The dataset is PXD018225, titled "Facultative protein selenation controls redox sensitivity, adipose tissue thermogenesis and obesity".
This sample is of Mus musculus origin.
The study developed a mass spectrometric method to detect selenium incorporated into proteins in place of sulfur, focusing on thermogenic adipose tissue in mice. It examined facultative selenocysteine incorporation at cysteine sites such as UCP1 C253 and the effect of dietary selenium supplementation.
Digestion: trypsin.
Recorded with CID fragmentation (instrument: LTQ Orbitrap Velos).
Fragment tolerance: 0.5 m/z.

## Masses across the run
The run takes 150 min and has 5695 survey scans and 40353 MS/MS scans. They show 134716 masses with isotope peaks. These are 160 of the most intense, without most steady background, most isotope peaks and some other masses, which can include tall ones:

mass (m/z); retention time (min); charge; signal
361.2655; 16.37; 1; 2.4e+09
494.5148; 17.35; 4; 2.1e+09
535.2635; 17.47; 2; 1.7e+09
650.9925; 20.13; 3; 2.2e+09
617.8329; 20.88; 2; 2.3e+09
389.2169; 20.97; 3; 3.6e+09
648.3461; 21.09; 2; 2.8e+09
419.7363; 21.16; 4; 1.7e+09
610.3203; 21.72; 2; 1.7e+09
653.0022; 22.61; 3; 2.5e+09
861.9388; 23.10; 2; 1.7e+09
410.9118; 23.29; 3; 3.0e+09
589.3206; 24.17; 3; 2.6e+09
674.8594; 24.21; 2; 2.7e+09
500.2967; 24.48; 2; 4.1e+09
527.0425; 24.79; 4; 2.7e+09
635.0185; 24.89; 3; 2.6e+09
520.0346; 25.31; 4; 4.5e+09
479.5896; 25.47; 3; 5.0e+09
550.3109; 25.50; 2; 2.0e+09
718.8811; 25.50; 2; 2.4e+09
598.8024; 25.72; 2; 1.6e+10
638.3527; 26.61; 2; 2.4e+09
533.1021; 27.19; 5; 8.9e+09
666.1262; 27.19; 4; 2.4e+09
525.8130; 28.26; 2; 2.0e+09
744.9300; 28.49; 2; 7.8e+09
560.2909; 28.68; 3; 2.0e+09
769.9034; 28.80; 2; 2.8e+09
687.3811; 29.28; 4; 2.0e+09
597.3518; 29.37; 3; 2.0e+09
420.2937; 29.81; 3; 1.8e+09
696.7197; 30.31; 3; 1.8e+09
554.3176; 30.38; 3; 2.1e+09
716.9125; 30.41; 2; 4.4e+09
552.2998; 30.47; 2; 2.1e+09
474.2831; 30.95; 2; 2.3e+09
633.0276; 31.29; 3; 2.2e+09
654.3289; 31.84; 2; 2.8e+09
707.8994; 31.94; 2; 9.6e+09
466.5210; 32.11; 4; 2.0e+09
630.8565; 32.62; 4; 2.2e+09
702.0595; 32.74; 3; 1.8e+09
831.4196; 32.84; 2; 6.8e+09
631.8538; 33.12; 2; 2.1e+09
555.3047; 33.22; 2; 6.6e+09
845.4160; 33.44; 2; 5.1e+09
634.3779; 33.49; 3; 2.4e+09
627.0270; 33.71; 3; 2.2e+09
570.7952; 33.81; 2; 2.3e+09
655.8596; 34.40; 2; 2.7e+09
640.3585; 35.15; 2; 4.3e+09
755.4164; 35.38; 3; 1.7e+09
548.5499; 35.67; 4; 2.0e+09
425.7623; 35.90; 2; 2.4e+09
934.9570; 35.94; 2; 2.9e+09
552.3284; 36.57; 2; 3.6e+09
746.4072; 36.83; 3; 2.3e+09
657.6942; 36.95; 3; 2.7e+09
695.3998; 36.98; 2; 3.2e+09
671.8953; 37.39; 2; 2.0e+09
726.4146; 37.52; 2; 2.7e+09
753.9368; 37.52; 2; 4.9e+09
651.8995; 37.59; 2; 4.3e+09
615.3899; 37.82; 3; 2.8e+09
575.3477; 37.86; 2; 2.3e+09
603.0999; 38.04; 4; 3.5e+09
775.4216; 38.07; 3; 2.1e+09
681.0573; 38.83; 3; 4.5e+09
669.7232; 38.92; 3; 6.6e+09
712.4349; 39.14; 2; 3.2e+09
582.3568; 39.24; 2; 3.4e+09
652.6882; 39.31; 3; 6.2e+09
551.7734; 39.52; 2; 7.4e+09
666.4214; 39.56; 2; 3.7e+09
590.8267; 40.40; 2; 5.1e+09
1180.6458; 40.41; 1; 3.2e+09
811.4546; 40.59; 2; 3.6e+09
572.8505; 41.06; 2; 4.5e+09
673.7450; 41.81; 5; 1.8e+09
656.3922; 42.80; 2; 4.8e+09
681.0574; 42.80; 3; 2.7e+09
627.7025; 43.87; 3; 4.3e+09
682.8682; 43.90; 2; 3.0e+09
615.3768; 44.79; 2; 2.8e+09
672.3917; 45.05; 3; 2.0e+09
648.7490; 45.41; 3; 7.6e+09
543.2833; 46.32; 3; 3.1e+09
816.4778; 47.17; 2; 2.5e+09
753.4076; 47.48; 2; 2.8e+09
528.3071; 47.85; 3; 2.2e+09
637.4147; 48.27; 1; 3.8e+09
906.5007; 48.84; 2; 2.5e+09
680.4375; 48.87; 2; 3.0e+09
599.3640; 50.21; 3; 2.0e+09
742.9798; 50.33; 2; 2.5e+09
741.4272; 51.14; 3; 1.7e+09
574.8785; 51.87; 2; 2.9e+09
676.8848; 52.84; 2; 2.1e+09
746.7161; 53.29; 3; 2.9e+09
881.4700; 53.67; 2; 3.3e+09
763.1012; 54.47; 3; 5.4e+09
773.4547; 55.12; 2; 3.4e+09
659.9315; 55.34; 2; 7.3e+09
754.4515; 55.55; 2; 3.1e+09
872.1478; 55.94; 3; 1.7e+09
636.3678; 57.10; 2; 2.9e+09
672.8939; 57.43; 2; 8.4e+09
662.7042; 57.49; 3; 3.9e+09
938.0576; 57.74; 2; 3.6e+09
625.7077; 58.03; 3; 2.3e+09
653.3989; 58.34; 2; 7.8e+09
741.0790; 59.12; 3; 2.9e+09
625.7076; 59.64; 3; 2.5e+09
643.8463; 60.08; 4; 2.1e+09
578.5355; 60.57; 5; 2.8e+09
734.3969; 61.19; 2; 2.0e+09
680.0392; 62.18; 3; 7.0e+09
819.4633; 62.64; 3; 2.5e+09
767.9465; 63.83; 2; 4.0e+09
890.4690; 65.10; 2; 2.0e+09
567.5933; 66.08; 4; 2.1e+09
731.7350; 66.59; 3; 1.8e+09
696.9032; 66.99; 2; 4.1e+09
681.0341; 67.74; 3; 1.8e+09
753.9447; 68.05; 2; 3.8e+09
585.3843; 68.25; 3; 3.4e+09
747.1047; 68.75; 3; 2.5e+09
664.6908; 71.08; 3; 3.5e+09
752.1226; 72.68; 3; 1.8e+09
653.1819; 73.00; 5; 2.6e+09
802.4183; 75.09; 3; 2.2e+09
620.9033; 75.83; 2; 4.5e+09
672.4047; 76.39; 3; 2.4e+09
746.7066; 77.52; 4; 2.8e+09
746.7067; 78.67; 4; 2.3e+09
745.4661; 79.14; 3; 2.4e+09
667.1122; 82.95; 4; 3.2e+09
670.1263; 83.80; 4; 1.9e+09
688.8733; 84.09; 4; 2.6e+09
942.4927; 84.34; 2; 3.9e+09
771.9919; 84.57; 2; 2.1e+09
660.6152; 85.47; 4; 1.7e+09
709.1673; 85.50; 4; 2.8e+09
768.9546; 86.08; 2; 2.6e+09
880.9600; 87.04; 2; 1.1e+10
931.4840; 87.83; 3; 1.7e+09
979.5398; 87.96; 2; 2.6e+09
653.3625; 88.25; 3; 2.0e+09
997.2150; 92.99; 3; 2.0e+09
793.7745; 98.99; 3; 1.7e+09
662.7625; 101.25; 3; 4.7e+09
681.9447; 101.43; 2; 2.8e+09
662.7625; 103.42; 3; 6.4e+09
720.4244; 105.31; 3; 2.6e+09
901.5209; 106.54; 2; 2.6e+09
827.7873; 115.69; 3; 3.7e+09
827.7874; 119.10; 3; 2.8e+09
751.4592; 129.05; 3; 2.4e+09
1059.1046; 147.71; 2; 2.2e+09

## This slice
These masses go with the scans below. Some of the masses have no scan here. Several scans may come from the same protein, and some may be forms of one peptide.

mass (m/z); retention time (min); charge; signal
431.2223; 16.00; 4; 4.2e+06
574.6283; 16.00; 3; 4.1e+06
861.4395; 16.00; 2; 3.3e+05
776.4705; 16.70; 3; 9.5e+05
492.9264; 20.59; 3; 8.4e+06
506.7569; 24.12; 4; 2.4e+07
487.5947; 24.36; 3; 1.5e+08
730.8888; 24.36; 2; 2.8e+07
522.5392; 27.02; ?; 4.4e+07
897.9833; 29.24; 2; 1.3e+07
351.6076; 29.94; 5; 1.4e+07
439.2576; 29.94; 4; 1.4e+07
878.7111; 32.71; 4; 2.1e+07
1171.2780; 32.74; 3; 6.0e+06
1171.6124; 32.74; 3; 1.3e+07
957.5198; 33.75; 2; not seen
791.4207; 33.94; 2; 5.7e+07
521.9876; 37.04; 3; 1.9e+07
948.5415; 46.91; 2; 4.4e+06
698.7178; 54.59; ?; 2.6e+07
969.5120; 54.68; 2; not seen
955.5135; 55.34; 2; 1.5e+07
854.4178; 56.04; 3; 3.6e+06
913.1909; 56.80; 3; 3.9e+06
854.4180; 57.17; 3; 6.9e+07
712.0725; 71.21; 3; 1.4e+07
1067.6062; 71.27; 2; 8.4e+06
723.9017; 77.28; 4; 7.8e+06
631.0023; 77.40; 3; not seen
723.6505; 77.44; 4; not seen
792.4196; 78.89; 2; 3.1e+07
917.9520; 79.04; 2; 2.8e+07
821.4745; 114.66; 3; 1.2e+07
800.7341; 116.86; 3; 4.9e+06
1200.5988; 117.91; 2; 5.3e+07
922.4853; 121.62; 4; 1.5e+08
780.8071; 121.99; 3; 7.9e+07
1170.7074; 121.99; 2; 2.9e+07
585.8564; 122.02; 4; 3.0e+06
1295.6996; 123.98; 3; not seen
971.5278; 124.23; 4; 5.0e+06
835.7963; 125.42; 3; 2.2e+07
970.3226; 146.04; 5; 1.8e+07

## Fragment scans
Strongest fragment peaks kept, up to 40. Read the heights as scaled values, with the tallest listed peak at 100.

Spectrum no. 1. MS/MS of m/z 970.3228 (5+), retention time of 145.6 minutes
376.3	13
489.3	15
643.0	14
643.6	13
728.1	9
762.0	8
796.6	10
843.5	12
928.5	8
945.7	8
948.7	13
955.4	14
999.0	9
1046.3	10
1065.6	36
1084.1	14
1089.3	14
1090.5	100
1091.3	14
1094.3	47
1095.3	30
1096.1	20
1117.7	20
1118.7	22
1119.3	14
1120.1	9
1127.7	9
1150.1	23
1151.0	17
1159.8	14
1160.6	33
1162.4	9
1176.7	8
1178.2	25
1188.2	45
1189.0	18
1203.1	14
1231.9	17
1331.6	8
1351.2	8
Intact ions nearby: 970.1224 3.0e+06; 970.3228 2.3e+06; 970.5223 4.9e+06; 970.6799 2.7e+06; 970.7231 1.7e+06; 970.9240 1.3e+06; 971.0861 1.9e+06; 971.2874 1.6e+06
Annotation: 376.3 [y1 +K(tmt)], 489.3 [y2 +I], 643.0 [y7^2], 728.1 [y9^2 +GL], 1150.1 [y16^2], 843.5 [y18^3 +PM], 1046.3 [b16^2], 1331.6 [b21^2], 762.0 [b11-18^2], 1188.2 [y6 or b29^3]
Ranked matches: {"(tmt)-C(nem)SEGSFLLTTFPRPVTVEPMDQLDDEEGLPEK(tmt)LVIK(tmt) as its M+2 isotope": 0.90}
From: Non-POU domain-containing octamer-binding protein (Nono, Q99K48)

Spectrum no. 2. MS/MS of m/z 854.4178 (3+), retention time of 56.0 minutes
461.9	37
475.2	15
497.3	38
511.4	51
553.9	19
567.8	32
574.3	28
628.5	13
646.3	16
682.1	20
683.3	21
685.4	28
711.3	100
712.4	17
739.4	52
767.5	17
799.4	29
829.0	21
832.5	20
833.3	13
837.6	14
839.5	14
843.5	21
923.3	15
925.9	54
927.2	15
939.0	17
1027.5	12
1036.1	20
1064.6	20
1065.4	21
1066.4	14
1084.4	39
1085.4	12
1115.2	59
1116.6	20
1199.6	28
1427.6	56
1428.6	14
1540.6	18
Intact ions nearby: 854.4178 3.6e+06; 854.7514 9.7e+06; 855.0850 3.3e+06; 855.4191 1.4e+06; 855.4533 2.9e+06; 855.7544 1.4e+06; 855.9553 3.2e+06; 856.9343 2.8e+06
Annotation: 628.5 [y6], 685.4 [y7 +G], 799.4 [y8 +N], 1027.5 [y9 +C(nem)], 1084.4 [y10 +G], 1199.6 [y11 +D], 1427.6 [y12 +C(nem)], 1540.6 [y13 +I], 925.9 [y16^2 +PNV], 475.2 [b2 +(tmt)-NM], 574.3 [b3 +V], 711.3 [b4 +H], 461.9 [b6^2 +PN], 511.4 [b7^2 +V], 567.8 [b8^2 +I], 682.1 [b9^2 +C(nem)], 739.4 [b10^2 +D], 939.0 [b13^2 +GC(nem)N], 1065.4 [b16^2 +GPV], 1115.2 [b17^2 +V], 1116.6 [b8-18], 683.3 [a4], 712.4 [b4+i], 1085.4 [y10+i], 1428.6 [y12+i]
Ranked matches: {"(tmt)-NMVHPNVIC(nem)DGC(nem)NGPVVGTR": 0.99}
From: Sequestosome-1 (Sqstm1, Q64337)

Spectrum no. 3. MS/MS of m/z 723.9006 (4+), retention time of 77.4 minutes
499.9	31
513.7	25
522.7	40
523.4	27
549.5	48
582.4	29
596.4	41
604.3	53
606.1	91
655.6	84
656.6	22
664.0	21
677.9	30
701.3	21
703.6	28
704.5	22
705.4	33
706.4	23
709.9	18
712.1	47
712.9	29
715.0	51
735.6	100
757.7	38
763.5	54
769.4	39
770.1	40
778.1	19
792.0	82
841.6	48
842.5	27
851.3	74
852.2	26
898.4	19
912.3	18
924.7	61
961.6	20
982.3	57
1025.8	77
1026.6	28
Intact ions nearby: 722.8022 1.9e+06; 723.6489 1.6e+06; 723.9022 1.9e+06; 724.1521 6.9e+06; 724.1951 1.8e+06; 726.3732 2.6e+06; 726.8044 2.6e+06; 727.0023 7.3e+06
Annotation: 712.1 [y11^2], 769.4 [y12^2 +D], 851.3 [y13^2 +Y], 924.7 [y14^2 +F], 982.3 [y15^2 +D], 1025.8 [y16^2 +S], 604.3 [b4], 705.4 [b5 +T], 522.7 [b8^2 +HSD], 596.4 [b9^2 +F], 677.9 [b10^2 +Y], 735.6 [b11^2 +D], 792.0 [b12^2 +I], 841.6 [b13^2 +V], 898.4 [b14^2 +L]
Ranked matches: {"(tmt)-TGSETHSDFYDIVLVAAPLNRK(tmt) as its M+1 isotope": 0.99}
From: Prenylcysteine oxidase 1 (Pcyox1, Q9CQF9)

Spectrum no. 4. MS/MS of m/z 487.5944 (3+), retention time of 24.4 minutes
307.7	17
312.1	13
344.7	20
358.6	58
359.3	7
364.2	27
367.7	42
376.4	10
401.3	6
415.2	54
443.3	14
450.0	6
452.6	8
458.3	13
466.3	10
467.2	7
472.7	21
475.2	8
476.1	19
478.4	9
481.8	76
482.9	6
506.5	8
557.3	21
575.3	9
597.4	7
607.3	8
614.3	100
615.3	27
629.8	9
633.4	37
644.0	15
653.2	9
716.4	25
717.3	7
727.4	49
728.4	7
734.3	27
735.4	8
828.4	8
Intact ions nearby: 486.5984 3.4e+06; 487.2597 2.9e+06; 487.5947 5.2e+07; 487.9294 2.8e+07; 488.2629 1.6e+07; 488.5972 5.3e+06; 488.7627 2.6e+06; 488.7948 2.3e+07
Annotation: 312.1 [y2 +HR], 443.3 [y3 +M], 557.3 [y4 +N], 614.3 [y5 +G], 307.7 [y5^2], 727.4 [y6 +L], 364.2 [y6^2], 828.4 [y7 +T], 633.4 [b4], 734.3 [b5 +T], 367.7 [b5^2], 452.6 [b7^2 +LG], 575.3 [b9^2 +NM], 644.0 [b10^2 +H], 716.4 [b5-18], 358.6 [b5-18^2], 458.3 [a3], 415.2 [y7^2 or b6-18^2], 481.8 [precursor-18^3], 717.3 [b5-18+i], 728.4 [y6+i], 735.4 [b5+i]
Ranked matches: {"(tmt)-AGQFTLGNMHR": 0.99}
From: Neutrophil gelatinase-associated lipocalin (Lcn2, P11672)

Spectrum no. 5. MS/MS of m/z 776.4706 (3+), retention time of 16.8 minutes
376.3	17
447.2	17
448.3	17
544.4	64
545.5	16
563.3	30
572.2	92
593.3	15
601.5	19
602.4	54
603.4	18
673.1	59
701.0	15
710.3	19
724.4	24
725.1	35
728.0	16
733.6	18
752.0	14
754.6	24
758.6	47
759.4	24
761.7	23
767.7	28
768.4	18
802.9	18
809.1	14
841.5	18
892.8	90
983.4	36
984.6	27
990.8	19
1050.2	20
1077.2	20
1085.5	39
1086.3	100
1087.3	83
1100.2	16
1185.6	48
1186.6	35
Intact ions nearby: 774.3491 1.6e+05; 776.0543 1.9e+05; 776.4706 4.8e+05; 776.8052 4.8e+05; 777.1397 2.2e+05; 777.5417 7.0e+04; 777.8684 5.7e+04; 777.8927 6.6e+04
Annotation: 376.3 [y1 +K(tmt)], 447.2 [y2 +A], 544.4 [y3 +P], 572.2 [y6^2 +QLK(tmt)], 673.1 [y8^2 +SD], 802.9 [y11^2 +GSD], 724.4 [b2 +(tmt)-HK(tmt)], 983.4 [b5 +GSD], 1185.6 [b7 +SD], 593.3 [b7^2], 892.8 [b10^2 +QLK(tmt)], 545.5 [y3+i], 984.6 [b5+i], 1186.6 [b7+i]
Ranked matches: {"(tmt)-HK(tmt)GSDSDQLK(tmt)PAK(tmt)": 0.99}
From: Electron transfer flavoprotein-ubiquinone oxidoreductase, mitochondrial (Etfdh, Q921G7)

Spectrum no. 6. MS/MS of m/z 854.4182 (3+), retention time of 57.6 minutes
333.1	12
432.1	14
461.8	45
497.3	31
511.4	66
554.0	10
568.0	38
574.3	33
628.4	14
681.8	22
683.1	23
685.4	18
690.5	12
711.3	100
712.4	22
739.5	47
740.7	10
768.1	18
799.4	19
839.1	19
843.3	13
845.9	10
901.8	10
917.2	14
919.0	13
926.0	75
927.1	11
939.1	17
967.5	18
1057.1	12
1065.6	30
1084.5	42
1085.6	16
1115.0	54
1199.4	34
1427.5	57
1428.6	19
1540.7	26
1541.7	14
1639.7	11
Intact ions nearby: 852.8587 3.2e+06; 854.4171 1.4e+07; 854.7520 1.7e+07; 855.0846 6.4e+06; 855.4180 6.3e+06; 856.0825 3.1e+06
Same precursor as scan 2, but 2 min later. The peaks in common include scan 2's y6, y7, y8, y10, y11, y12, y13 and y16^2.
Annotation: 333.1 [y3 +GTR], 432.1 [y4 +V], 628.4 [y6 +PV], 685.4 [y7 +G], 799.4 [y8 +N], 1084.5 [y10 +GC(nem)], 1199.4 [y11 +D], 1427.5 [y12 +C(nem)], 1540.7 [y13 +I], 1639.7 [y14 +V], 926.0 [y16^2 +PN], 574.3 [b3 +(tmt)-NMV], 711.3 [b4 +H], 461.8 [b6^2 +PN], 511.4 [b7^2 +V], 568.0 [b8^2 +I], 681.8 [b9^2 +C(nem)], 739.5 [b10^2 +D], 768.1 [b11^2 +G], 939.1 [b13^2 +C(nem)N], 967.5 [b14^2 +G], 1065.6 [b16^2 +PV], 1115.0 [b17^2 +V], 712.4 [b4+i], 1085.6 [y10+i], 1428.6 [y12+i], 1541.7 [y13+i]
Ranked matches: {"(tmt)-NMVHPNVIC(nem)DGC(nem)NGPVVGTR": 0.99}
From: Sequestosome-1 (Sqstm1, Q64337)

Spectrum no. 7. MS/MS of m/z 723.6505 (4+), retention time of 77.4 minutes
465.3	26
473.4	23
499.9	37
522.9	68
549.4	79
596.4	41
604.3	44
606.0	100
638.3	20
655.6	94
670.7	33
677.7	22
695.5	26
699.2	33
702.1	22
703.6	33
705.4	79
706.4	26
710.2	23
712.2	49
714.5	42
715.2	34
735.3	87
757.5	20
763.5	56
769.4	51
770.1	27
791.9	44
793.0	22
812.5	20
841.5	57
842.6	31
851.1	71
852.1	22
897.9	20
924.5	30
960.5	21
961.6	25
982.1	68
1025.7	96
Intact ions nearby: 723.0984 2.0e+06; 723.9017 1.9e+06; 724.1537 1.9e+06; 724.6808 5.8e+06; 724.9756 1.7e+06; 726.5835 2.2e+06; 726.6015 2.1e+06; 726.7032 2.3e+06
Annotation: 712.2 [y11^2], 769.4 [y12^2 +D], 851.1 [y13^2 +Y], 924.5 [y14^2 +F], 982.1 [y15^2 +D], 1025.7 [y16^2 +S], 604.3 [b4], 705.4 [b5 +T], 465.3 [b7^2 +HS], 522.9 [b8^2 +D], 596.4 [b9^2 +F], 677.7 [b10^2 +Y], 735.3 [b11^2 +D], 791.9 [b12^2 +I], 841.5 [b13^2 +V], 897.9 [b14^2 +L], 706.4 [b5+i]
Ranked matches: {"(tmt)-TGSETHSDFYDIVLVAAPLNRK(tmt)": 0.99}
From: Prenylcysteine oxidase 1 (Pcyox1, Q9CQF9)

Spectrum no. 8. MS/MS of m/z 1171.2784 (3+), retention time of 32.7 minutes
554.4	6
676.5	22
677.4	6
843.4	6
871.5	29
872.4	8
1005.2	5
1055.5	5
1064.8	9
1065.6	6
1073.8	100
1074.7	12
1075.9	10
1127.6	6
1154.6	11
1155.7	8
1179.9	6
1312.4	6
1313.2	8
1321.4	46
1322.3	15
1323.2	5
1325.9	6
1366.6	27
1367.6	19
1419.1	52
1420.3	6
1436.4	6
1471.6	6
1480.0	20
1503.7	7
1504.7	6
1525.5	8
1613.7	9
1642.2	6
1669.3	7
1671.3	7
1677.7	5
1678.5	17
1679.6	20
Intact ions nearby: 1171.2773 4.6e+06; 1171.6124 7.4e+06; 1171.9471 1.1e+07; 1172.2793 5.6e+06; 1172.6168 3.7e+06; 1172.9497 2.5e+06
Annotation: 676.5 [y4], 1503.7 [y13], 1073.8 [y19^2], 1179.9 [y21^2 +PD], 1321.4 [y24^2 +PSV], 1436.4 [y26^2 +TE], 1480.0 [y27^2 +S], 1613.7 [y30^2 +PGL], 554.4 [b4], 871.5 [b7 +STE], 1055.5 [b9 +PS], 1154.6 [b10 +V], 1366.6 [b12 +PD], 1005.2 [b18^2], 1325.9 [b25^2], 1419.1 [b27^2 +AD], 1525.5 [b29^2 +VN], 1064.8 [y19-18^2], 1312.4 [y24-18^2], 677.4 [y4+i], 872.4 [b7+i], 1155.7 [b10+i], 1367.6 [b12+i], 1504.7 [y13+i]
Ranked matches: {"(tmt)-GPGLSTEPSVPDAQVSTRPSQSAGNADVNSK(tmt)": 0.90}
From: Nucleolar protein 1 (Nop2, E9QN31)

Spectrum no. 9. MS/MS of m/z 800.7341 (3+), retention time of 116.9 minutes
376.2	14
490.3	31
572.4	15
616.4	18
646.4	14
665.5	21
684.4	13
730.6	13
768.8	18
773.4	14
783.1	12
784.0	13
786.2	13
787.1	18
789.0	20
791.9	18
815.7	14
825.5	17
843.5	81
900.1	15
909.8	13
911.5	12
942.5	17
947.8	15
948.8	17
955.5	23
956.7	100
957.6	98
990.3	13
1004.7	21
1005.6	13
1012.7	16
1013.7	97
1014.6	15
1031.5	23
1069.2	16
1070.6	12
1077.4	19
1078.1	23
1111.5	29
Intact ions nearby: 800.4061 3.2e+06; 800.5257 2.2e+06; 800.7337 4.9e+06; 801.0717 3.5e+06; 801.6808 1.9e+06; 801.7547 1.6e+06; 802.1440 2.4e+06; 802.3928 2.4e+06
Annotation: 942.5 [y7], 1070.6 [y8 +Q], 665.5 [b10^2], 900.1 [b14^2], 956.7 [b15^2 +L], 1077.4 [b17^2 +LQ]
Ranked matches: {"(tmt)-VSNTYGTDYVQNLNLLQC(nem) as its M+1 isotope": 0.50, "(tmt)-VSN(deam)TYGTDYVQNLNLLQC(nem)": 0.10}
From: NADH-ubiquinone oxidoreductase chain 4L (Mtnd4l, P03903), if the peptide is right

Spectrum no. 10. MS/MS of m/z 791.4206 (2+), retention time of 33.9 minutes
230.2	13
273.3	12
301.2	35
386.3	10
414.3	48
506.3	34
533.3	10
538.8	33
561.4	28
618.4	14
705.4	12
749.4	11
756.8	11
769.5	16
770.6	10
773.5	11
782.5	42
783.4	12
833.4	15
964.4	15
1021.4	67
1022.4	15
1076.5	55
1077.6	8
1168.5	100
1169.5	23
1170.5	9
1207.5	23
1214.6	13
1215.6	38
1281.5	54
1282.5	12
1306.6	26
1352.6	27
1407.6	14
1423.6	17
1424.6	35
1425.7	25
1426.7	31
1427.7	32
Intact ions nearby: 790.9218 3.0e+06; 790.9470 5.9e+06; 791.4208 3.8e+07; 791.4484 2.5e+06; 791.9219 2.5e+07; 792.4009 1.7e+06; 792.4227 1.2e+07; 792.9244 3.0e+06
Annotation: 506.3 [y4], 749.4 [y6 +NE], 964.4 [y8 +SQ], 1021.4 [y9 +G], 1168.5 [y10 +F], 1281.5 [y11 +I], 301.2 [b1 +(tmt)-A], 414.3 [b2 +I], 561.4 [b3 +F], 618.4 [b4 +G], 705.4 [b5 +S], 833.4 [b6 +Q], 1076.5 [b8 +NE], 1207.5 [b9 +M], 1306.6 [b10 +V], 1407.6 [b11 +T], 273.3 [a1], 386.3 [a2], 533.3 [a3], 782.5 [precursor-18^2], 1022.4 [y9+i], 1077.6 [b8+i], 1169.5 [y10+i], 1282.5 [y11+i]
Ranked matches: {"(tmt)-AIFGSQNEMVTR": 0.99}
From: Calcium-independent phospholipase A2-gamma (Pnpla8, Q8K1N1)

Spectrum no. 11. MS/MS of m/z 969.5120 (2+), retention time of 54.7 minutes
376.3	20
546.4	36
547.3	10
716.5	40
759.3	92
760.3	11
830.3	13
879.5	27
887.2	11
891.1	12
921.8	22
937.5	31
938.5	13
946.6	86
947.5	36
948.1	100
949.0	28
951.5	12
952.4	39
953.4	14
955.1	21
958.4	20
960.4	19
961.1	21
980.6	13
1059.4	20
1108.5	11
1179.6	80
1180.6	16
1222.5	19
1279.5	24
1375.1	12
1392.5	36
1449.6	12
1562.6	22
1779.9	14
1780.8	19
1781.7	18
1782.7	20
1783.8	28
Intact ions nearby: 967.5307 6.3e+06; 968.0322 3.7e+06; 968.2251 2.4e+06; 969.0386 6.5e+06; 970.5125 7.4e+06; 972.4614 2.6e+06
Annotation: 376.3 [y1 +K(tmt)], 546.4 [y3 +GL], 716.5 [y5 +GI], 879.5 [y6 +Y], 980.6 [y7 +T], 1108.5 [y8 +Q], 1179.6 [y9 +A], 759.3 [b4], 830.3 [b5 +A], 958.4 [b6 +Q], 1059.4 [b7 +T], 1222.5 [b8 +Y], 1279.5 [b9 +G], 1392.5 [b10 +I], 1449.6 [b11 +G], 1562.6 [b12 +L], 960.4 [precursor-18^2], 547.3 [y3+i], 760.3 [b4+i], 1180.6 [y9+i]
Ranked matches: {"(tmt)-AS(fo)C(nem)DAQTYGIGLK(tmt)": 0.85}
From: Electron transfer flavoprotein-ubiquinone oxidoreductase, mitochondrial (Etfdh, Q921G7)

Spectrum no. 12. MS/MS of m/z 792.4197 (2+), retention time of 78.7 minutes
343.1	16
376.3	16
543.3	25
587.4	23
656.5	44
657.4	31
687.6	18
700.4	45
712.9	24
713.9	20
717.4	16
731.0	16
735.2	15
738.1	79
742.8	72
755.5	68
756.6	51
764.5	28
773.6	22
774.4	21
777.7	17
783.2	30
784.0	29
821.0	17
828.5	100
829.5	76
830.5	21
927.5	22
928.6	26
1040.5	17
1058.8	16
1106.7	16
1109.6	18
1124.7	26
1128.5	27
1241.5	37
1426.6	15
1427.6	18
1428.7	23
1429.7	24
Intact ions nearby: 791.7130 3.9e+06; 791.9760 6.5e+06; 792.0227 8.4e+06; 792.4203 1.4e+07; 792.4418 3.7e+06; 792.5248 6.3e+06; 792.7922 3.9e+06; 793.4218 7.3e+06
Annotation: 1128.5 [y8], 1241.5 [y9 +I], 343.1 [b1 +(tmt)-L], 1124.7 [b7], 1106.7 [b7-18], 656.5 [a4], 783.2 [precursor-18^2]
Ranked matches: {"(tmt)-LINNC(nem)LVC(nem)GR": 0.90}
From: Activating signal cointegrator 1 (Trip4, Q9QXN3)

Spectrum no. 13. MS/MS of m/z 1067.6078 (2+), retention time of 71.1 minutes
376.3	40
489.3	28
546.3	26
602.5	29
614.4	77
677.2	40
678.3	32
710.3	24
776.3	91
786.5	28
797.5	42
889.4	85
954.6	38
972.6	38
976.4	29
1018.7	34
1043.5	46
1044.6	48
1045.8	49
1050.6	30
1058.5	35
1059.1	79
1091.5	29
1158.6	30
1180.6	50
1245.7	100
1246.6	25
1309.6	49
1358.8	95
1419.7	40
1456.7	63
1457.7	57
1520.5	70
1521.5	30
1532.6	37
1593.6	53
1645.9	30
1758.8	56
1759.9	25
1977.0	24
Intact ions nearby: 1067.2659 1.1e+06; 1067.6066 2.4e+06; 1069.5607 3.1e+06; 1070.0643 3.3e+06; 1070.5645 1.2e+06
Annotation: 376.3 [y1 +K(tmt)], 489.3 [y2 +L], 602.5 [y3 +L], 1044.6 [y7], 1158.6 [y8 +N], 1245.7 [y9 +S], 1358.8 [y10 +L], 546.3 [b3 +(tmt)-DSN], 677.2 [b4 +M], 776.3 [b5 +V], 889.4 [b6 +L], 976.4 [b7 +S], 1419.7 [b11], 1532.6 [b12 +L], 1645.9 [b13 +L], 1758.8 [b14 +L], 786.5 [y12-18^2 or y12-17^2], 1058.5 [precursor-18^2], 1246.6 [y9+i], 1759.9 [b14+i]
Ranked matches: {"(tmt)-DSNMVLSNSNQLLLK(tmt)": 0.99}
From: Kin of IRRE-like protein 1 (Kirrel1, Q80W68)

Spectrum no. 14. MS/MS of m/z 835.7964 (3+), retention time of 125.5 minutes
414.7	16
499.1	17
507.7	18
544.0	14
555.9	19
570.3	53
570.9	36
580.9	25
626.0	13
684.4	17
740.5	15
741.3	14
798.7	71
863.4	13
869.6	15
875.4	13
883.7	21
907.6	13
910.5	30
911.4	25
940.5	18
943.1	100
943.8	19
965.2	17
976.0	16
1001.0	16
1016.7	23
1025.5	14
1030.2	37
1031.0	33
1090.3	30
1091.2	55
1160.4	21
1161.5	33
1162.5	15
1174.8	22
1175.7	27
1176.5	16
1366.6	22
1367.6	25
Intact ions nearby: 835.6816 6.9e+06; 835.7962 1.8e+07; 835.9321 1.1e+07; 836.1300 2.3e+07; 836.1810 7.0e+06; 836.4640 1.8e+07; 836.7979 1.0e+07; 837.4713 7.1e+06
Annotation: 740.5 [y6], 910.5 [y8 +GL], 1025.5 [y9 +D], 1366.6 [y11 +C(nem)L], 414.7 [b3^2 +(tmt)-LK(tmt)Q], 1367.6 [b7], 798.7 [b9^2 +LD], 883.7 [b11^2 +GL], 965.2 [b12^2 +Y], 1001.0 [b13^2 +A], 907.6 [b4-18], 570.3 [y10^2 or b6^2]
Ranked matches: {"(tmt)-LK(tmt)QPVDC(nem)LDGLYALMSR": 0.99}
From: Tyrosine-protein kinase receptor UFO (Axl, Q00993)

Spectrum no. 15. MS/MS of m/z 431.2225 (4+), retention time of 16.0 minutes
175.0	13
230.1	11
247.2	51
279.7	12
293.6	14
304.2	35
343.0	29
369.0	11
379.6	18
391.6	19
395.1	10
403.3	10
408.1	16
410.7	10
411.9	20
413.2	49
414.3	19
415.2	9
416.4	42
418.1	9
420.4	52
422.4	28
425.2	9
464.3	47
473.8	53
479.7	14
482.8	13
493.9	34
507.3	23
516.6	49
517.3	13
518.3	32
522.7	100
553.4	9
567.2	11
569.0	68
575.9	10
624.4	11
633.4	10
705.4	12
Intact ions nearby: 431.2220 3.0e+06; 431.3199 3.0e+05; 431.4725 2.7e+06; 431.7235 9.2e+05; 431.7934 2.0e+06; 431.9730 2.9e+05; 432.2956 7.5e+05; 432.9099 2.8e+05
Annotation: 175.0 [y1 +R], 304.2 [y2 +E], 369.0 [y5^2 +FRE], 482.8 [y6^2 +C(nem)], 518.3 [y7^2 +A], 569.0 [y8^2 +T], 633.4 [y9^2 +E], 293.6 [b3^2 +(tmt)-RAE], 493.9 [b6^2 +TAC(nem)], 567.2 [b7^2 +F], 516.6 [b10^3 +REE], 379.6 [b5^2 or y8^3], 473.8 [b9^3 or y6-18^2]
Ranked matches: {"(tmt)-RAETAC(nem)FREER": 0.99}
From: Serine/threonine-protein kinase MRCK alpha (Cdc42bpa, Q3UU96) (or a close relative)

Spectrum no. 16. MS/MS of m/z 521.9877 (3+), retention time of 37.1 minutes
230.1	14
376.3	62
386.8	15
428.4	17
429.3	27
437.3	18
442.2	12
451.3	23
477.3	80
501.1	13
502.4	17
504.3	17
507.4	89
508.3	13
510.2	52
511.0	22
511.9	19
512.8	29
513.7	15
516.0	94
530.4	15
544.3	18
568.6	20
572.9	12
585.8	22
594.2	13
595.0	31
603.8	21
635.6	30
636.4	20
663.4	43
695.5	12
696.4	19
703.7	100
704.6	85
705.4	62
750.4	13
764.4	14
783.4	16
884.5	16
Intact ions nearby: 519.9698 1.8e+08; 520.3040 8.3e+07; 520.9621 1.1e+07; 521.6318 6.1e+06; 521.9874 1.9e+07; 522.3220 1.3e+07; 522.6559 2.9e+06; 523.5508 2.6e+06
Annotation: 376.3 [y1 +K(tmt)], 477.3 [y2 +T], 663.4 [y3 +W], 764.4 [y4 +T], 451.3 [b6^2], 544.3 [b7^2 +W], 595.0 [b8^2 +T], 585.8 [b8-18^2], 568.6 [a3], 516.0 [precursor-18^3]
Ranked matches: {"(tmt)-RPLGFTWTK(tmt)": 0.99}
From: Rho GTPase-activating protein 42 (Arhgap42, B2RQE8)

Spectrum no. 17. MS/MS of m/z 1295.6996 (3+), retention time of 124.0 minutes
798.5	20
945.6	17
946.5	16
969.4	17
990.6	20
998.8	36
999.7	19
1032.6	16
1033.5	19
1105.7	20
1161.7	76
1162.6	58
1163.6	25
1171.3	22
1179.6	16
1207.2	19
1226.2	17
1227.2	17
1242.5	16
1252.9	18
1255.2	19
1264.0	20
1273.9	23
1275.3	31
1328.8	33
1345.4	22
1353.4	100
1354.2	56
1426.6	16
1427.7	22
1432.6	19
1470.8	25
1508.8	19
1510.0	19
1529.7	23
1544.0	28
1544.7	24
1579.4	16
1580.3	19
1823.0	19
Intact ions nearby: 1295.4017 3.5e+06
Annotation: 1432.6 [y11], 998.8 [y16^2], 1171.3 [y19^2 +SEQ(deam)], 1353.4 [y23^2], 1579.4 [y27^2], 798.5 [b6], 945.6 [b7 +F], 1179.6 [b9 +SF], 1105.7 [b19^2], 1255.2 [b22^2 +ELG], 1032.6 [y7 or b8], 1426.6 [y24^2 or b25^2], 1544.0 [y26^2 or b13]
Ranked matches: {"(tmt)-LSLALAFSFPPVASEQ(deam)PHSELGNTQQQTELGK(tmt) as its M+1 isotope": 0.35, "(tmt)-LSLALAFSFPPVASEQPHSELGN(deam)TQQQTELGK(tmt) as its M+1 isotope": 0.15, "(tmt)-LSLALAFSFPPVASEQPHSELGNTQQQ(deam)TELGK(tmt) as its M+1 isotope": 0.15, "(tmt)-LSLALAFSFPPVASEQPHSELGNTQQQTELGK(tmt) as its M+2 isotope": 0.10}
From: Fructose-bisphosphate aldolase (Aldoa, A6ZI44), if the peptide is right

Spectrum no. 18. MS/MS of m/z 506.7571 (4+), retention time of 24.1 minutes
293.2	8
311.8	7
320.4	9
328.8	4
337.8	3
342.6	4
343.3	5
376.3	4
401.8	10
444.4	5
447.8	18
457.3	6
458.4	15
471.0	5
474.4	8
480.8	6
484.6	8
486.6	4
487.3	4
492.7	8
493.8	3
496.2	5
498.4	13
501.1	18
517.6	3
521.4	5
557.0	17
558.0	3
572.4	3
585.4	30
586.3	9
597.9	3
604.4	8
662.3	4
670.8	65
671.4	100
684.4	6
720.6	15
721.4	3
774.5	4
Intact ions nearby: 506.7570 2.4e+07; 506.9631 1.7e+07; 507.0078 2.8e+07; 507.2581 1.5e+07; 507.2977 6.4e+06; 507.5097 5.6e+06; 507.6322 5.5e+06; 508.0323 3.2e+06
Annotation: 557.0 [y9^2], 670.8 [y10^2 +C(nem)], 447.8 [y10^3], 720.6 [y11^2 +V], 343.3 [b1 +(tmt)-L], 457.3 [b2 +N], 585.4 [b3 +Q], 684.4 [b4 +V], 586.3 [b3+i]
Ranked matches: {"(tmt)-LNQVC(nem)ATHQHFESR": 0.99}
From: Unconventional myosin-Ib (Myo1b, P46735)

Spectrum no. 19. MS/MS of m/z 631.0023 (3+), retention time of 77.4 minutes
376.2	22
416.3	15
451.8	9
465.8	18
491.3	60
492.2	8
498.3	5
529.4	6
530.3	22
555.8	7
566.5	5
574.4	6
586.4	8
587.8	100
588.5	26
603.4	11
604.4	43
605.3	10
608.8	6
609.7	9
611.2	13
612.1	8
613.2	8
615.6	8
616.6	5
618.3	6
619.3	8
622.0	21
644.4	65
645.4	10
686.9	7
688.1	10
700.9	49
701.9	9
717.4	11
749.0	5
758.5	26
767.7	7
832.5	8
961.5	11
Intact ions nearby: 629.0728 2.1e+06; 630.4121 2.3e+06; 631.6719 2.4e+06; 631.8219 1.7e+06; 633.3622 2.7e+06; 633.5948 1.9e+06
Annotation: 376.2 [y1 +K(tmt)], 491.3 [y2 +D], 604.4 [y3 +L], 717.4 [y4 +L], 832.5 [y5 +D], 961.5 [y6 +E], 498.3 [b2 +(tmt)-MH], 416.3 [b4^2 +M(ox)W], 465.8 [b5^2 +V], 530.3 [b6^2 +E], 587.8 [b7^2 +D], 644.4 [b8^2 +L], 700.9 [b9^2 +L], 758.5 [b10^2 +D], 586.4 [y3-18], 492.2 [y2+i], 605.3 [y3+i]
Ranked matches: {"(tmt)-MHM(ox)WVEDLLDK(tmt)": 0.80, "(tmt)-M(ox)HMWVEDLLDK(tmt)": 0.20}
From: Prenylcysteine oxidase 1 (Pcyox1, Q9CQF9)

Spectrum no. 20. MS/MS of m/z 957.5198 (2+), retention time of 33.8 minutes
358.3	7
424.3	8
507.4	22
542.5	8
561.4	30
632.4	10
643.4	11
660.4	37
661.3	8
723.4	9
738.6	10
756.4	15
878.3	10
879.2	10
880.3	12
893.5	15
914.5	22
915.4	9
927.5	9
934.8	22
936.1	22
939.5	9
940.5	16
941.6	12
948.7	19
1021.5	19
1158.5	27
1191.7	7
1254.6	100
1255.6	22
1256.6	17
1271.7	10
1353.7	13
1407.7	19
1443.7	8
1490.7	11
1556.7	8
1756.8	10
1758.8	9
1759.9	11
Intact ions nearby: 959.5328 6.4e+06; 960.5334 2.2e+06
Annotation: 1254.6 [y11], 1353.7 [y12 +V], 1490.7 [y13 +H], 424.3 [b2 +(tmt)-GH], 561.4 [b3 +H], 632.4 [a4], 643.4 [y6-17 or b4-17], 660.4 [y6 or b4], 756.4 [y7-17 or b12^2], 948.7 [precursor-18^2], 1255.6 [y11+i]
Ranked matches: {"(tmt)-GHHVPC(nem)VGLSIGVER": 0.90}
From: Histidine--tRNA ligase, mitochondrial (Hars2, Q99KK9)

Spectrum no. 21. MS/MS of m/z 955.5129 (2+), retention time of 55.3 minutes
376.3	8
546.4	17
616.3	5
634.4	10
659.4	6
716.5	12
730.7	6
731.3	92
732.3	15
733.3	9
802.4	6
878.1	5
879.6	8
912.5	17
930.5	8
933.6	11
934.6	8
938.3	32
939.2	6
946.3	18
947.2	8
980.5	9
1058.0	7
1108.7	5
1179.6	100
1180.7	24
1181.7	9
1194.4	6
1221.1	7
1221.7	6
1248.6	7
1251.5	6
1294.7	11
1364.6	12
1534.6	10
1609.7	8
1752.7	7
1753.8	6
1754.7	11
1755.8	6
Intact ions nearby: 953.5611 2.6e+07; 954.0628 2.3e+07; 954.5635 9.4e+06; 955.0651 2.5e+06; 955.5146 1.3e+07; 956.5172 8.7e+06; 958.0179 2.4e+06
Against scan 11, the neutral mass is about 28.00 Da lighter. The peaks in common include that scan's y1, y3, y5, y6, y7, y8 and y9. Shifted by that mass: scan 11's b4 to 731.3, b5 to 802.4, b6 to 930.5, b8 to 1194.4, b9 to 1251.5.
Annotation: 376.3 [y1 +K(tmt)], 546.4 [y3 +GL], 659.4 [y4 +I], 716.5 [y5 +G], 879.6 [y6 +Y], 980.5 [y7 +T], 1108.7 [y8 +Q], 1179.6 [y9 +A], 1294.7 [y10 +D], 1609.7 [y12 +SC(nem)], 616.3 [b3 +(tmt)-ASC(nem)], 731.3 [b4 +D], 802.4 [b5 +A], 930.5 [b6 +Q], 1194.4 [b8 +TY], 1251.5 [b9 +G], 1364.6 [b10 +I], 1534.6 [b12 +GL], 912.5 [b6-18], 946.3 [precursor-18^2], 732.3 [b4+i], 1180.7 [y9+i]
Ranked matches: {"(tmt)-ASC(nem)DAQTYGIGLK(tmt)": 0.99}
From: Electron transfer flavoprotein-ubiquinone oxidoreductase, mitochondrial (Etfdh, Q921G7)

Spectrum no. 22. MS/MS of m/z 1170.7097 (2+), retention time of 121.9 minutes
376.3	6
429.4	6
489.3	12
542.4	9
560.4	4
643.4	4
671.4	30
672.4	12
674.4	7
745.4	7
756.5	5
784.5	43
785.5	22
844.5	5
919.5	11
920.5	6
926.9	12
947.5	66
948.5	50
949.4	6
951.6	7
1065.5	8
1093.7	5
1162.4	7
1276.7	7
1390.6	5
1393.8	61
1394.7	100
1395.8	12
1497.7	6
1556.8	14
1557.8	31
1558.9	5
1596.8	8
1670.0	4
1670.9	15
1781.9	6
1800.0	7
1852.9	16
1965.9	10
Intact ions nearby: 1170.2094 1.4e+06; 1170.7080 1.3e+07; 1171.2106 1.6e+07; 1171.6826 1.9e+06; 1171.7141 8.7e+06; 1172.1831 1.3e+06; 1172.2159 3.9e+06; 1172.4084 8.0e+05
Annotation: 376.3 [y1 +K(tmt)], 489.3 [y2 +I], 560.4 [y3 +A], 674.4 [y4 +N], 745.4 [y5 +A], 844.5 [y6 +V], 1393.8 [y11], 1556.8 [y12 +Y], 1670.0 [y13 +L], 429.4 [b2 +(tmt)-AQ], 671.4 [b4 +LE], 784.5 [b5 +L], 947.5 [b6 +Y], 1781.9 [y14-17], 643.4 [a4], 756.5 [a5], 919.5 [a6], 542.4 [b3 or y3-18], 1162.4 [precursor-17^2], 672.4 [b4+i], 785.5 [b5+i], 948.5 [b6+i]
Ranked matches: {"(tmt)-AQLELYPEPLLVANAIK(tmt)": 0.99}
From: Hyccin (Hycc1, Q6P9N1)

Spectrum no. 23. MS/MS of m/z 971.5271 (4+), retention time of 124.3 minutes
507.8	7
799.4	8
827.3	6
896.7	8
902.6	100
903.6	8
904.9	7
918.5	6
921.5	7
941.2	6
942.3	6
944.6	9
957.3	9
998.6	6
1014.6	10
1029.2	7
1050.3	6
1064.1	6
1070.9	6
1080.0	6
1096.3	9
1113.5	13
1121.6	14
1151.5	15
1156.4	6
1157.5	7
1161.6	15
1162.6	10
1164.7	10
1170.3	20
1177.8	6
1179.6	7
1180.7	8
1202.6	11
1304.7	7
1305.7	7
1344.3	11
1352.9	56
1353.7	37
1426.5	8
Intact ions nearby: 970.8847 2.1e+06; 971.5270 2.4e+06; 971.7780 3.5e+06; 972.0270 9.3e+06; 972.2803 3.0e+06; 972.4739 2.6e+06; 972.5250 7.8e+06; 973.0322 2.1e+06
Annotation: 998.6 [y16^2], 1352.9 [y23^2], 902.6 [y23^3], 1179.6 [b9], 944.6 [b16^2], 1096.3 [b19-18^2], 1014.6 [b8-18 or y7-18], 1161.6 [b9-18 or y19-18^2], 1426.5 [b25^2 or y24^2]
Ranked matches: {"(tmt)-LSLALAFSFPPVASEQPHSELGNTQQQTELGK(tmt)": 0.90}
From: Fructose-bisphosphate aldolase (Aldoa, A6ZI44)

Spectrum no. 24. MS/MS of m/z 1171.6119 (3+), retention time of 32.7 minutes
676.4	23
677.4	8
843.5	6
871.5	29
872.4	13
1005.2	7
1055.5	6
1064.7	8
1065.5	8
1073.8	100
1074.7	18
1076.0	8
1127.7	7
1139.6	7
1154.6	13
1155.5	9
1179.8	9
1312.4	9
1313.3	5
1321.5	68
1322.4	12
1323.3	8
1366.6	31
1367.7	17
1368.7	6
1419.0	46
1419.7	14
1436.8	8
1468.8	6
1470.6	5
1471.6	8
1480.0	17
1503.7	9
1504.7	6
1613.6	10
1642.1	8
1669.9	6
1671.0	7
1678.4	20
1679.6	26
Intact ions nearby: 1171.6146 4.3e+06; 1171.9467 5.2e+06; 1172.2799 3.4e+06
Annotation: 676.4 [y4], 1503.7 [y13], 1073.8 [y19^2], 1179.8 [y21^2 +PD], 1321.5 [y24^2 +PSV], 1480.0 [y27^2 +STE], 1613.6 [y30^2 +PGL], 1076.0 [y30^3], 871.5 [b7], 1055.5 [b9 +PS], 1154.6 [b10 +V], 1366.6 [b12 +PD], 1005.2 [b18^2], 1419.0 [b27^2], 1064.7 [y19-18^2], 1470.6 [y27-18^2], 843.5 [a7], 677.4 [y4+i], 872.4 [b7+i], 1155.5 [b10+i], 1367.7 [b12+i], 1504.7 [y13+i]
Ranked matches: {"(tmt)-GPGLSTEPSVPDAQVSTRPSQSAGNADVNSK(tmt) as its M+1 isotope": 0.35}
From: Nucleolar protein 1 (Nop2, E9QN31), if the peptide is right

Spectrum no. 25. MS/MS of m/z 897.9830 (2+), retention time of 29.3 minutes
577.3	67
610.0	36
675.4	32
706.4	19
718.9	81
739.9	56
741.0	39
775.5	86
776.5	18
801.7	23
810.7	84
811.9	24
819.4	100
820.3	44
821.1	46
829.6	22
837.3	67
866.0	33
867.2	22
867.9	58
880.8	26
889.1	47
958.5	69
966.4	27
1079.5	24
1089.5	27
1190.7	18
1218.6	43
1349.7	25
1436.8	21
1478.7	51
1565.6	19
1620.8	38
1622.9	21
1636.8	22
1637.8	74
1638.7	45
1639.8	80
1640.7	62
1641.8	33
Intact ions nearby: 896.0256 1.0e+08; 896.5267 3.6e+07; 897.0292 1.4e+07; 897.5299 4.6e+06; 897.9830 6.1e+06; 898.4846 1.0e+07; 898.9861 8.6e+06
Annotation: 577.3 [y5], 706.4 [y6 +E], 837.3 [y7 +M], 966.4 [y8 +E], 1079.5 [y9 +L], 1436.8 [y10 +K(tmt)], 718.9 [y10^2], 829.6 [b3 +(tmt)-EK(tmt)L], 958.5 [b4 +E], 1089.5 [b5 +M], 1218.6 [b6 +E], 610.0 [b6^2], 1349.7 [b7 +M], 675.4 [b7^2], 1478.7 [b8 +E], 739.9 [b8^2], 775.5 [b9^2 +A], 1620.8 [b10 +A], 1190.7 [a6], 889.1 [precursor-18^2]
Ranked matches: {"(tmt)-EK(tmt)LEMEMEAAR": 0.99}
From: Non-POU domain-containing octamer-binding protein (Nono, Q99K48)

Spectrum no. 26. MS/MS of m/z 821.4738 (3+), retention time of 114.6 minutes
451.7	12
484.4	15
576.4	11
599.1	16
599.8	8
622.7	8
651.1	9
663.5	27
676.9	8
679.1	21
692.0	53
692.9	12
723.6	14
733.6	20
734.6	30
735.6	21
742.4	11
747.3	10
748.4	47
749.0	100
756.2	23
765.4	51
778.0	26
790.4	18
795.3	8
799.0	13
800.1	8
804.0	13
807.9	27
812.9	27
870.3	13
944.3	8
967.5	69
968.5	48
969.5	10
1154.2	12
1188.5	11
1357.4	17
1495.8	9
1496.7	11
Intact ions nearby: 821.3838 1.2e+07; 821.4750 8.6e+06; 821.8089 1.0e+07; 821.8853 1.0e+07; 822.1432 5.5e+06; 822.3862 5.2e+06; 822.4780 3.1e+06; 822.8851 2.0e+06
Annotation: 576.4 [y3 +SK(tmt)L], 723.6 [y4 +F], 967.5 [y6 +PF], 484.4 [y6^2], 451.7 [b4^2], 599.1 [b6^2 +MY], 663.5 [b7^2 +E], 692.0 [b8^2 +G], 1495.8 [b9 +L], 748.4 [b9^2], 944.3 [b12^2 +PFF], 778.0 [b14^3 +SK(tmt)], 870.3 [y5 or b11^2], 968.5 [y6+i]
Ranked matches: {"(tmt)-LK(tmt)SDMYEGLPFFSK(tmt)L": 0.99}
From: Calcium-independent phospholipase A2-gamma (Pnpla8, Q8K1N1)

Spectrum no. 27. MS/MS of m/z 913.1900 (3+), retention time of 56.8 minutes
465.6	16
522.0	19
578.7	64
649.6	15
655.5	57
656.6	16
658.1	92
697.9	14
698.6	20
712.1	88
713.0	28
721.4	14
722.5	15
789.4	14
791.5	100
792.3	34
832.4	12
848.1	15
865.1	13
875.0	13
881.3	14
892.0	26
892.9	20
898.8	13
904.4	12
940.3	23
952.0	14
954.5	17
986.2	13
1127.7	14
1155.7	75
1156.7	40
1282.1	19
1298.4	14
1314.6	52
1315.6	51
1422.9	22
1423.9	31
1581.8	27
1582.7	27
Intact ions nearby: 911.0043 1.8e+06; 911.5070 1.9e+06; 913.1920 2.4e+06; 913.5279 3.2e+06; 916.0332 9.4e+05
Annotation: 721.4 [y6], 1314.6 [y11], 658.1 [y11^2], 1581.8 [y14 +PGL], 791.5 [y14^2], 848.1 [y15^2 +L], 904.4 [y16^2 +I], 832.4 [b5], 465.6 [b6^2 +P], 522.0 [b7^2 +I], 1155.7 [b8 +L], 578.7 [b8^2], 655.5 [b10^2 +PG], 1422.9 [b11 +L], 712.1 [b11^2], 940.3 [b15^2], 1282.1 [b21^2], 954.5 [y8-18], 1127.7 [a8], 1156.7 [b8+i], 1315.6 [y11+i], 1582.7 [y14+i]
Ranked matches: {"(tmt)-HRIPVPILPGLPMNNHGNYIVR as its M+1 isotope": 0.85}
From: Electron transfer flavoprotein-ubiquinone oxidoreductase, mitochondrial (Etfdh, Q921G7)

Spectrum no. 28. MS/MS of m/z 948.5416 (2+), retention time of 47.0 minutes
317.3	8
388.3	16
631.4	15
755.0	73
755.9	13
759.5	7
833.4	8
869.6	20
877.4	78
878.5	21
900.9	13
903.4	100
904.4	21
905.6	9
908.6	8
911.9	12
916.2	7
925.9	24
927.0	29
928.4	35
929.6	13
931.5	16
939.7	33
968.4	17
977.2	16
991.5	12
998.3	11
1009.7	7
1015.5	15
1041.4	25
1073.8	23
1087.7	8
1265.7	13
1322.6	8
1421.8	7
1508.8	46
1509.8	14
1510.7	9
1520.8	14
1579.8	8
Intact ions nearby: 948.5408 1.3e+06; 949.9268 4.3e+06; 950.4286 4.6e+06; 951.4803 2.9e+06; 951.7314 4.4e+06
Annotation: 631.4 [y4], 928.4 [y7 +PTV], 1015.5 [y8 +S], 1508.8 [y12], 755.0 [y12^2], 1579.8 [y13 +A], 317.3 [b1 +(tmt)-S], 388.3 [b2 +A], 968.4 [b7], 1265.7 [b10 +PTV], 1322.6 [b11 +G], 1421.8 [b12 +V], 1520.8 [b13 +V], 939.7 [precursor-18^2], 929.6 [y7+i], 1509.8 [y12+i]
Ranked matches: {"(tmt)-SAPPC(nem)ASPTVGVVK(tmt)": 0.99}
From: C2 domain-containing protein 5 (C2cd5, A0A0N4SW93)

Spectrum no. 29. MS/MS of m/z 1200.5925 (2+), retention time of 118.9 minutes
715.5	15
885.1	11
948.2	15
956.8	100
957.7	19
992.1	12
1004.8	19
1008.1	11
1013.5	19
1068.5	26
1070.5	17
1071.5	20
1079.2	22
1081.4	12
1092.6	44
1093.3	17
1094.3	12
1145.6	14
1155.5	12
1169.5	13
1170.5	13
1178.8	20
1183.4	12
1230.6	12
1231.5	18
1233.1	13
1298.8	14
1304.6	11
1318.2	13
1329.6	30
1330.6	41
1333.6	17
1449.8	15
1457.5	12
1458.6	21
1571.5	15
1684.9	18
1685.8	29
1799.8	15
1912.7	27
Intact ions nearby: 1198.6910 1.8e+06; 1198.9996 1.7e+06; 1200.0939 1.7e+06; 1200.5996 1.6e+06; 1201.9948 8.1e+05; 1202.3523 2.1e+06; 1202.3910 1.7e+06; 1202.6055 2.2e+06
Annotation: 715.5 [y5], 1070.5 [y8 +QNL], 1169.5 [y9 +V], 1068.5 [b8], 1231.5 [b9 +Y], 1330.6 [b10 +V], 1458.6 [b11 +Q], 1685.8 [b13 +NL], 1799.8 [b14 +N]
Ranked matches: {"(tmt)-VSN(deam)TYGTDYVQNLNLLQC(nem)": 0.65}
From: NADH-ubiquinone oxidoreductase chain 4L (Mtnd4l, P03903), if the peptide is right

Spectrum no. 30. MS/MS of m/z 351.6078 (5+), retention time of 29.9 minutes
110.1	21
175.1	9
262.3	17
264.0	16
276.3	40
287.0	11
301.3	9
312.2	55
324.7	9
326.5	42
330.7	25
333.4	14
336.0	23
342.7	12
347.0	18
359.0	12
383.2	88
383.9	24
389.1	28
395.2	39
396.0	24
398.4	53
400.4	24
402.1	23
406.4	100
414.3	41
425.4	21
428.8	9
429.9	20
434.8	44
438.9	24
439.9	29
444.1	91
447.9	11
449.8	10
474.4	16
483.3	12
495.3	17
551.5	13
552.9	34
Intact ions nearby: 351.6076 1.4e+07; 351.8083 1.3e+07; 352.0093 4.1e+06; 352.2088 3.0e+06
Annotation: 175.1 [y1 +R], 312.2 [y2 +H], 425.4 [y3 +I], 395.2 [y6^2 +HNL], 438.9 [y7^2 +S], 495.3 [y8^2 +L], 552.9 [y9^2 +D], 301.3 [b1 +(tmt)-A], 414.3 [b2 +L], 551.5 [b3 +H], 276.3 [b3^2], 383.2 [b5^2 +VD], 439.9 [b6^2 +L], 483.3 [b7^2 +S], 406.4 [b9^3 +HN], 444.1 [b10^3 +L], 110.1 [immonium H]
Ranked matches: {"(tmt)-ALHVDLSHNLIHR": 0.99}
From: Tsukushi (Tsku, Q8CBR6)

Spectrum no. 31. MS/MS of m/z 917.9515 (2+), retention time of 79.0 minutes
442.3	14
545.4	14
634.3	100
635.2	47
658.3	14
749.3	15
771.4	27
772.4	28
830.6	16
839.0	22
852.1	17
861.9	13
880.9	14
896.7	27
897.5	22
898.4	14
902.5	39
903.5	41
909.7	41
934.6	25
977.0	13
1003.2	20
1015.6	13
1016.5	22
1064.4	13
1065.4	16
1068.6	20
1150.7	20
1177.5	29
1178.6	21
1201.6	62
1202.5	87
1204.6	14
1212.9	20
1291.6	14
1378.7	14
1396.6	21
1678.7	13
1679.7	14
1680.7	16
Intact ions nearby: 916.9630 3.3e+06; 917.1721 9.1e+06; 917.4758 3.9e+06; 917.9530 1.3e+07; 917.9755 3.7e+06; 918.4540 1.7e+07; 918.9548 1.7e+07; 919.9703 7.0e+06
Annotation: 634.3 [y5], 749.3 [y6 +D], 1064.4 [y9 +MLA], 1177.5 [y10 +L], 545.4 [b2 +(tmt)-C(nem)S], 658.3 [b3 +I], 771.4 [b4 +L], 902.5 [b5 +M], 1015.6 [b6 +L], 1201.6 [b8 +AD], 1068.6 [b7-18], 909.7 [precursor-17^2], 635.2 [y5+i], 1178.6 [y10+i]
Ranked matches: {"(tmt)-C(nem)SILMLADSENER": 0.99}
From: Serine/threonine-protein kinase MRCK alpha (Cdc42bpa, Q3UU96)

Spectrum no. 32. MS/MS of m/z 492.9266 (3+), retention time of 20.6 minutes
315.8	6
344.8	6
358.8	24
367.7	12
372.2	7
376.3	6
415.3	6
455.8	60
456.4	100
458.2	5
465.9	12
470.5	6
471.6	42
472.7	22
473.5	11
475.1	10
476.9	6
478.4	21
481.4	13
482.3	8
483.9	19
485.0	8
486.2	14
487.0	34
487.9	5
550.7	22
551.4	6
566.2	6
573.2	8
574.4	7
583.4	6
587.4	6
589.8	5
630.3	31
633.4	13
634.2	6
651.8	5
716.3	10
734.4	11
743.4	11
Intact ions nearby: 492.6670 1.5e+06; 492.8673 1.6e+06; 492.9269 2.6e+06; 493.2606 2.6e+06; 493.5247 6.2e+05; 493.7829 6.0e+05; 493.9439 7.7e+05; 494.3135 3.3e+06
Compared with scan 4, this peptide measures about 16.00 Da heavier. Shared peaks include that scan's b4, b5 and b5^2. Shifted by that mass, divided by the ion's charge: scan 4's b9^2 to 583.4, b10^2 to 651.8, y4 to 573.2, y5 to 630.3, y5^2 to 315.8.
Annotation: 573.2 [y4], 630.3 [y5 +G], 315.8 [y5^2], 743.4 [y6 +L], 372.2 [y6^2], 486.2 [b3 +(tmt)-AGQ], 633.4 [b4 +F], 734.4 [b5 +T], 367.7 [b5^2], 583.4 [b9^2], 651.8 [b10^2 +H], 716.3 [b5-18], 358.8 [b5-18^2], 458.2 [a3], 487.0 [precursor-18^3]
Ranked matches: {"(tmt)-AGQFTLGNM(ox)HR": 0.99}
From: Neutrophil gelatinase-associated lipocalin (Lcn2, P11672)

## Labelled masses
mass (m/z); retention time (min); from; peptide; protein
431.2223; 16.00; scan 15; (tmt)-RAETAC(nem)FREER; Cdc42bpa (or a close relative)
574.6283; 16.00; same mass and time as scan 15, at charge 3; (tmt)-RAETAC(nem)FREER; Cdc42bpa (or a close relative)
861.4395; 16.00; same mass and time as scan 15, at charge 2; (tmt)-RAETAC(nem)FREER; Cdc42bpa (or a close relative)
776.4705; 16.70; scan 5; (tmt)-HK(tmt)GSDSDQLK(tmt)PAK(tmt); Etfdh
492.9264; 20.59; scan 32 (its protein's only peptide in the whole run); (tmt)-AGQFTLGNM(ox)HR; Lcn2 (rests on one peptide)
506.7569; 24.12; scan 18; (tmt)-LNQVC(nem)ATHQHFESR; Myo1b
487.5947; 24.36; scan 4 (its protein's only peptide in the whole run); (tmt)-AGQFTLGNMHR; Lcn2 (rests on one peptide)
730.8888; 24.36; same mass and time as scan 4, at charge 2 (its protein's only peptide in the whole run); (tmt)-AGQFTLGNMHR; Lcn2 (rests on one peptide)
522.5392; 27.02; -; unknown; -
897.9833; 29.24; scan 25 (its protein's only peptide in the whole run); (tmt)-EK(tmt)LEMEMEAAR; Nono (rests on one peptide)
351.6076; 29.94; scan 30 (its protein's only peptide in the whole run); (tmt)-ALHVDLSHNLIHR; Tsku (rests on one peptide)
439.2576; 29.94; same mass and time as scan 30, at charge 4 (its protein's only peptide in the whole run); (tmt)-ALHVDLSHNLIHR; Tsku (rests on one peptide)
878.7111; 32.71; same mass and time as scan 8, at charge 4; (tmt)-GPGLSTEPSVPDAQVSTRPSQSAGNADVNSK(tmt); Nop2
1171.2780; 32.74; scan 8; (tmt)-GPGLSTEPSVPDAQVSTRPSQSAGNADVNSK(tmt); Nop2
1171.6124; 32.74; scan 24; (tmt)-GPGLSTEPSVPDAQVSTRPSQSAGNADVNSK(tmt) as its M+1 isotope (only a guess); Nop2, if the peptide is right
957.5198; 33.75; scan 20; (tmt)-GHHVPC(nem)VGLSIGVER; Hars2
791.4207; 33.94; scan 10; (tmt)-AIFGSQNEMVTR; Pnpla8
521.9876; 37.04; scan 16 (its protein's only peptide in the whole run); (tmt)-RPLGFTWTK(tmt); Arhgap42 (rests on one peptide)
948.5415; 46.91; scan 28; (tmt)-SAPPC(nem)ASPTVGVVK(tmt); C2cd5
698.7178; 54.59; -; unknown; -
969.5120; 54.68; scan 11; (tmt)-AS(fo)C(nem)DAQTYGIGLK(tmt); Etfdh
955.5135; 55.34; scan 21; (tmt)-ASC(nem)DAQTYGIGLK(tmt); Etfdh
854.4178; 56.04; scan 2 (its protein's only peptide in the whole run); (tmt)-NMVHPNVIC(nem)DGC(nem)NGPVVGTR; Sqstm1 (rests on one peptide)
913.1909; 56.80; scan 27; (tmt)-HRIPVPILPGLPMNNHGNYIVR as its M+1 isotope; Etfdh
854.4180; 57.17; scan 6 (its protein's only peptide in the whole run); (tmt)-NMVHPNVIC(nem)DGC(nem)NGPVVGTR; Sqstm1 (rests on one peptide)
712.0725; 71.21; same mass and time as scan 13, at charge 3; (tmt)-DSNMVLSNSNQLLLK(tmt); Kirrel1
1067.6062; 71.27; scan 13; (tmt)-DSNMVLSNSNQLLLK(tmt); Kirrel1
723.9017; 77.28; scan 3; (tmt)-TGSETHSDFYDIVLVAAPLNRK(tmt) as its M+1 isotope; Pcyox1
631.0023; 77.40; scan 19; (tmt)-MHM(ox)WVEDLLDK(tmt) (site uncertain); Pcyox1
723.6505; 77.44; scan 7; (tmt)-TGSETHSDFYDIVLVAAPLNRK(tmt); Pcyox1
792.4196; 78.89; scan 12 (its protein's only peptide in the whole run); (tmt)-LINNC(nem)LVC(nem)GR; Trip4 (rests on one peptide)
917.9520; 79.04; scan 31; (tmt)-C(nem)SILMLADSENER; Cdc42bpa
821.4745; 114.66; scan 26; (tmt)-LK(tmt)SDMYEGLPFFSK(tmt)L; Pnpla8
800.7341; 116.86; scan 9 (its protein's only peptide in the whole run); (tmt)-VSNTYGTDYVQNLNLLQC(nem) as its M+1 isotope (uncertain); Mtnd4l, if the peptide is right (rests on one peptide)
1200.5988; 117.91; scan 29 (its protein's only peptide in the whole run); (tmt)-VSN(deam)TYGTDYVQNLNLLQC(nem) (uncertain); Mtnd4l, if the peptide is right (rests on one peptide)
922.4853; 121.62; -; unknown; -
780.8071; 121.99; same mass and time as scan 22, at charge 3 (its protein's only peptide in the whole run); (tmt)-AQLELYPEPLLVANAIK(tmt); Hycc1 (rests on one peptide)
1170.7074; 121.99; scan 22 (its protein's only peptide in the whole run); (tmt)-AQLELYPEPLLVANAIK(tmt); Hycc1 (rests on one peptide)
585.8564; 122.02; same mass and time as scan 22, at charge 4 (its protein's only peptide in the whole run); (tmt)-AQLELYPEPLLVANAIK(tmt); Hycc1 (rests on one peptide)
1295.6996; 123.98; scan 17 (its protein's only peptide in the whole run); (tmt)-LSLALAFSFPPVASEQ(deam)PHSELGNTQQQTELGK(tmt) as its M+1 isotope (only a guess); Aldoa, if the peptide is right (rests on one peptide)
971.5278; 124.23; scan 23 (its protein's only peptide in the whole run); (tmt)-LSLALAFSFPPVASEQPHSELGNTQQQTELGK(tmt); Aldoa (rests on one peptide)
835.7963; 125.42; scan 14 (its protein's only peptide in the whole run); (tmt)-LK(tmt)QPVDC(nem)LDGLYALMSR; Axl (rests on one peptide)
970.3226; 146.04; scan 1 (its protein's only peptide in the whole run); (tmt)-C(nem)SEGSFLLTTFPRPVTVEPMDQLDDEEGLPEK(tmt)LVIK(tmt) as its M+2 isotope; Nono (rests on one peptide)

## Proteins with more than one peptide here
- Scans 1 and 25: 2 peptides of Non-POU domain-containing octamer-binding protein (Nono, Q99K48). These scans cover residues 210-245 and 296-306 of its 473 residues.
- Scans 3, 7 and 19: 2 peptides of Prenylcysteine oxidase 1 (Pcyox1, Q9CQF9). These scans cover residues 152-162 and 299-320 of its 505 residues.
- Scans 5, 11, 21 and 27: 3 peptides of Electron transfer flavoprotein-ubiquinone oxidoreductase, mitochondrial (Etfdh, Q921G7). These scans cover residues 153-174, 263-275 and 487-499 of its 616 residues.
- Scans 10 and 26: 2 peptides of Calcium-independent phospholipase A2-gamma (Pnpla8, Q8K1N1). These scans cover residues 112-123 and 762-776 of its 776 residues.
- Scans 15 and 31: 2 peptides of Serine/threonine-protein kinase MRCK alpha (Cdc42bpa, Q3UU96). These scans cover residues 116-126 and 1164-1176 of its 1719 residues. 1 of the peptides could also come from a close relative.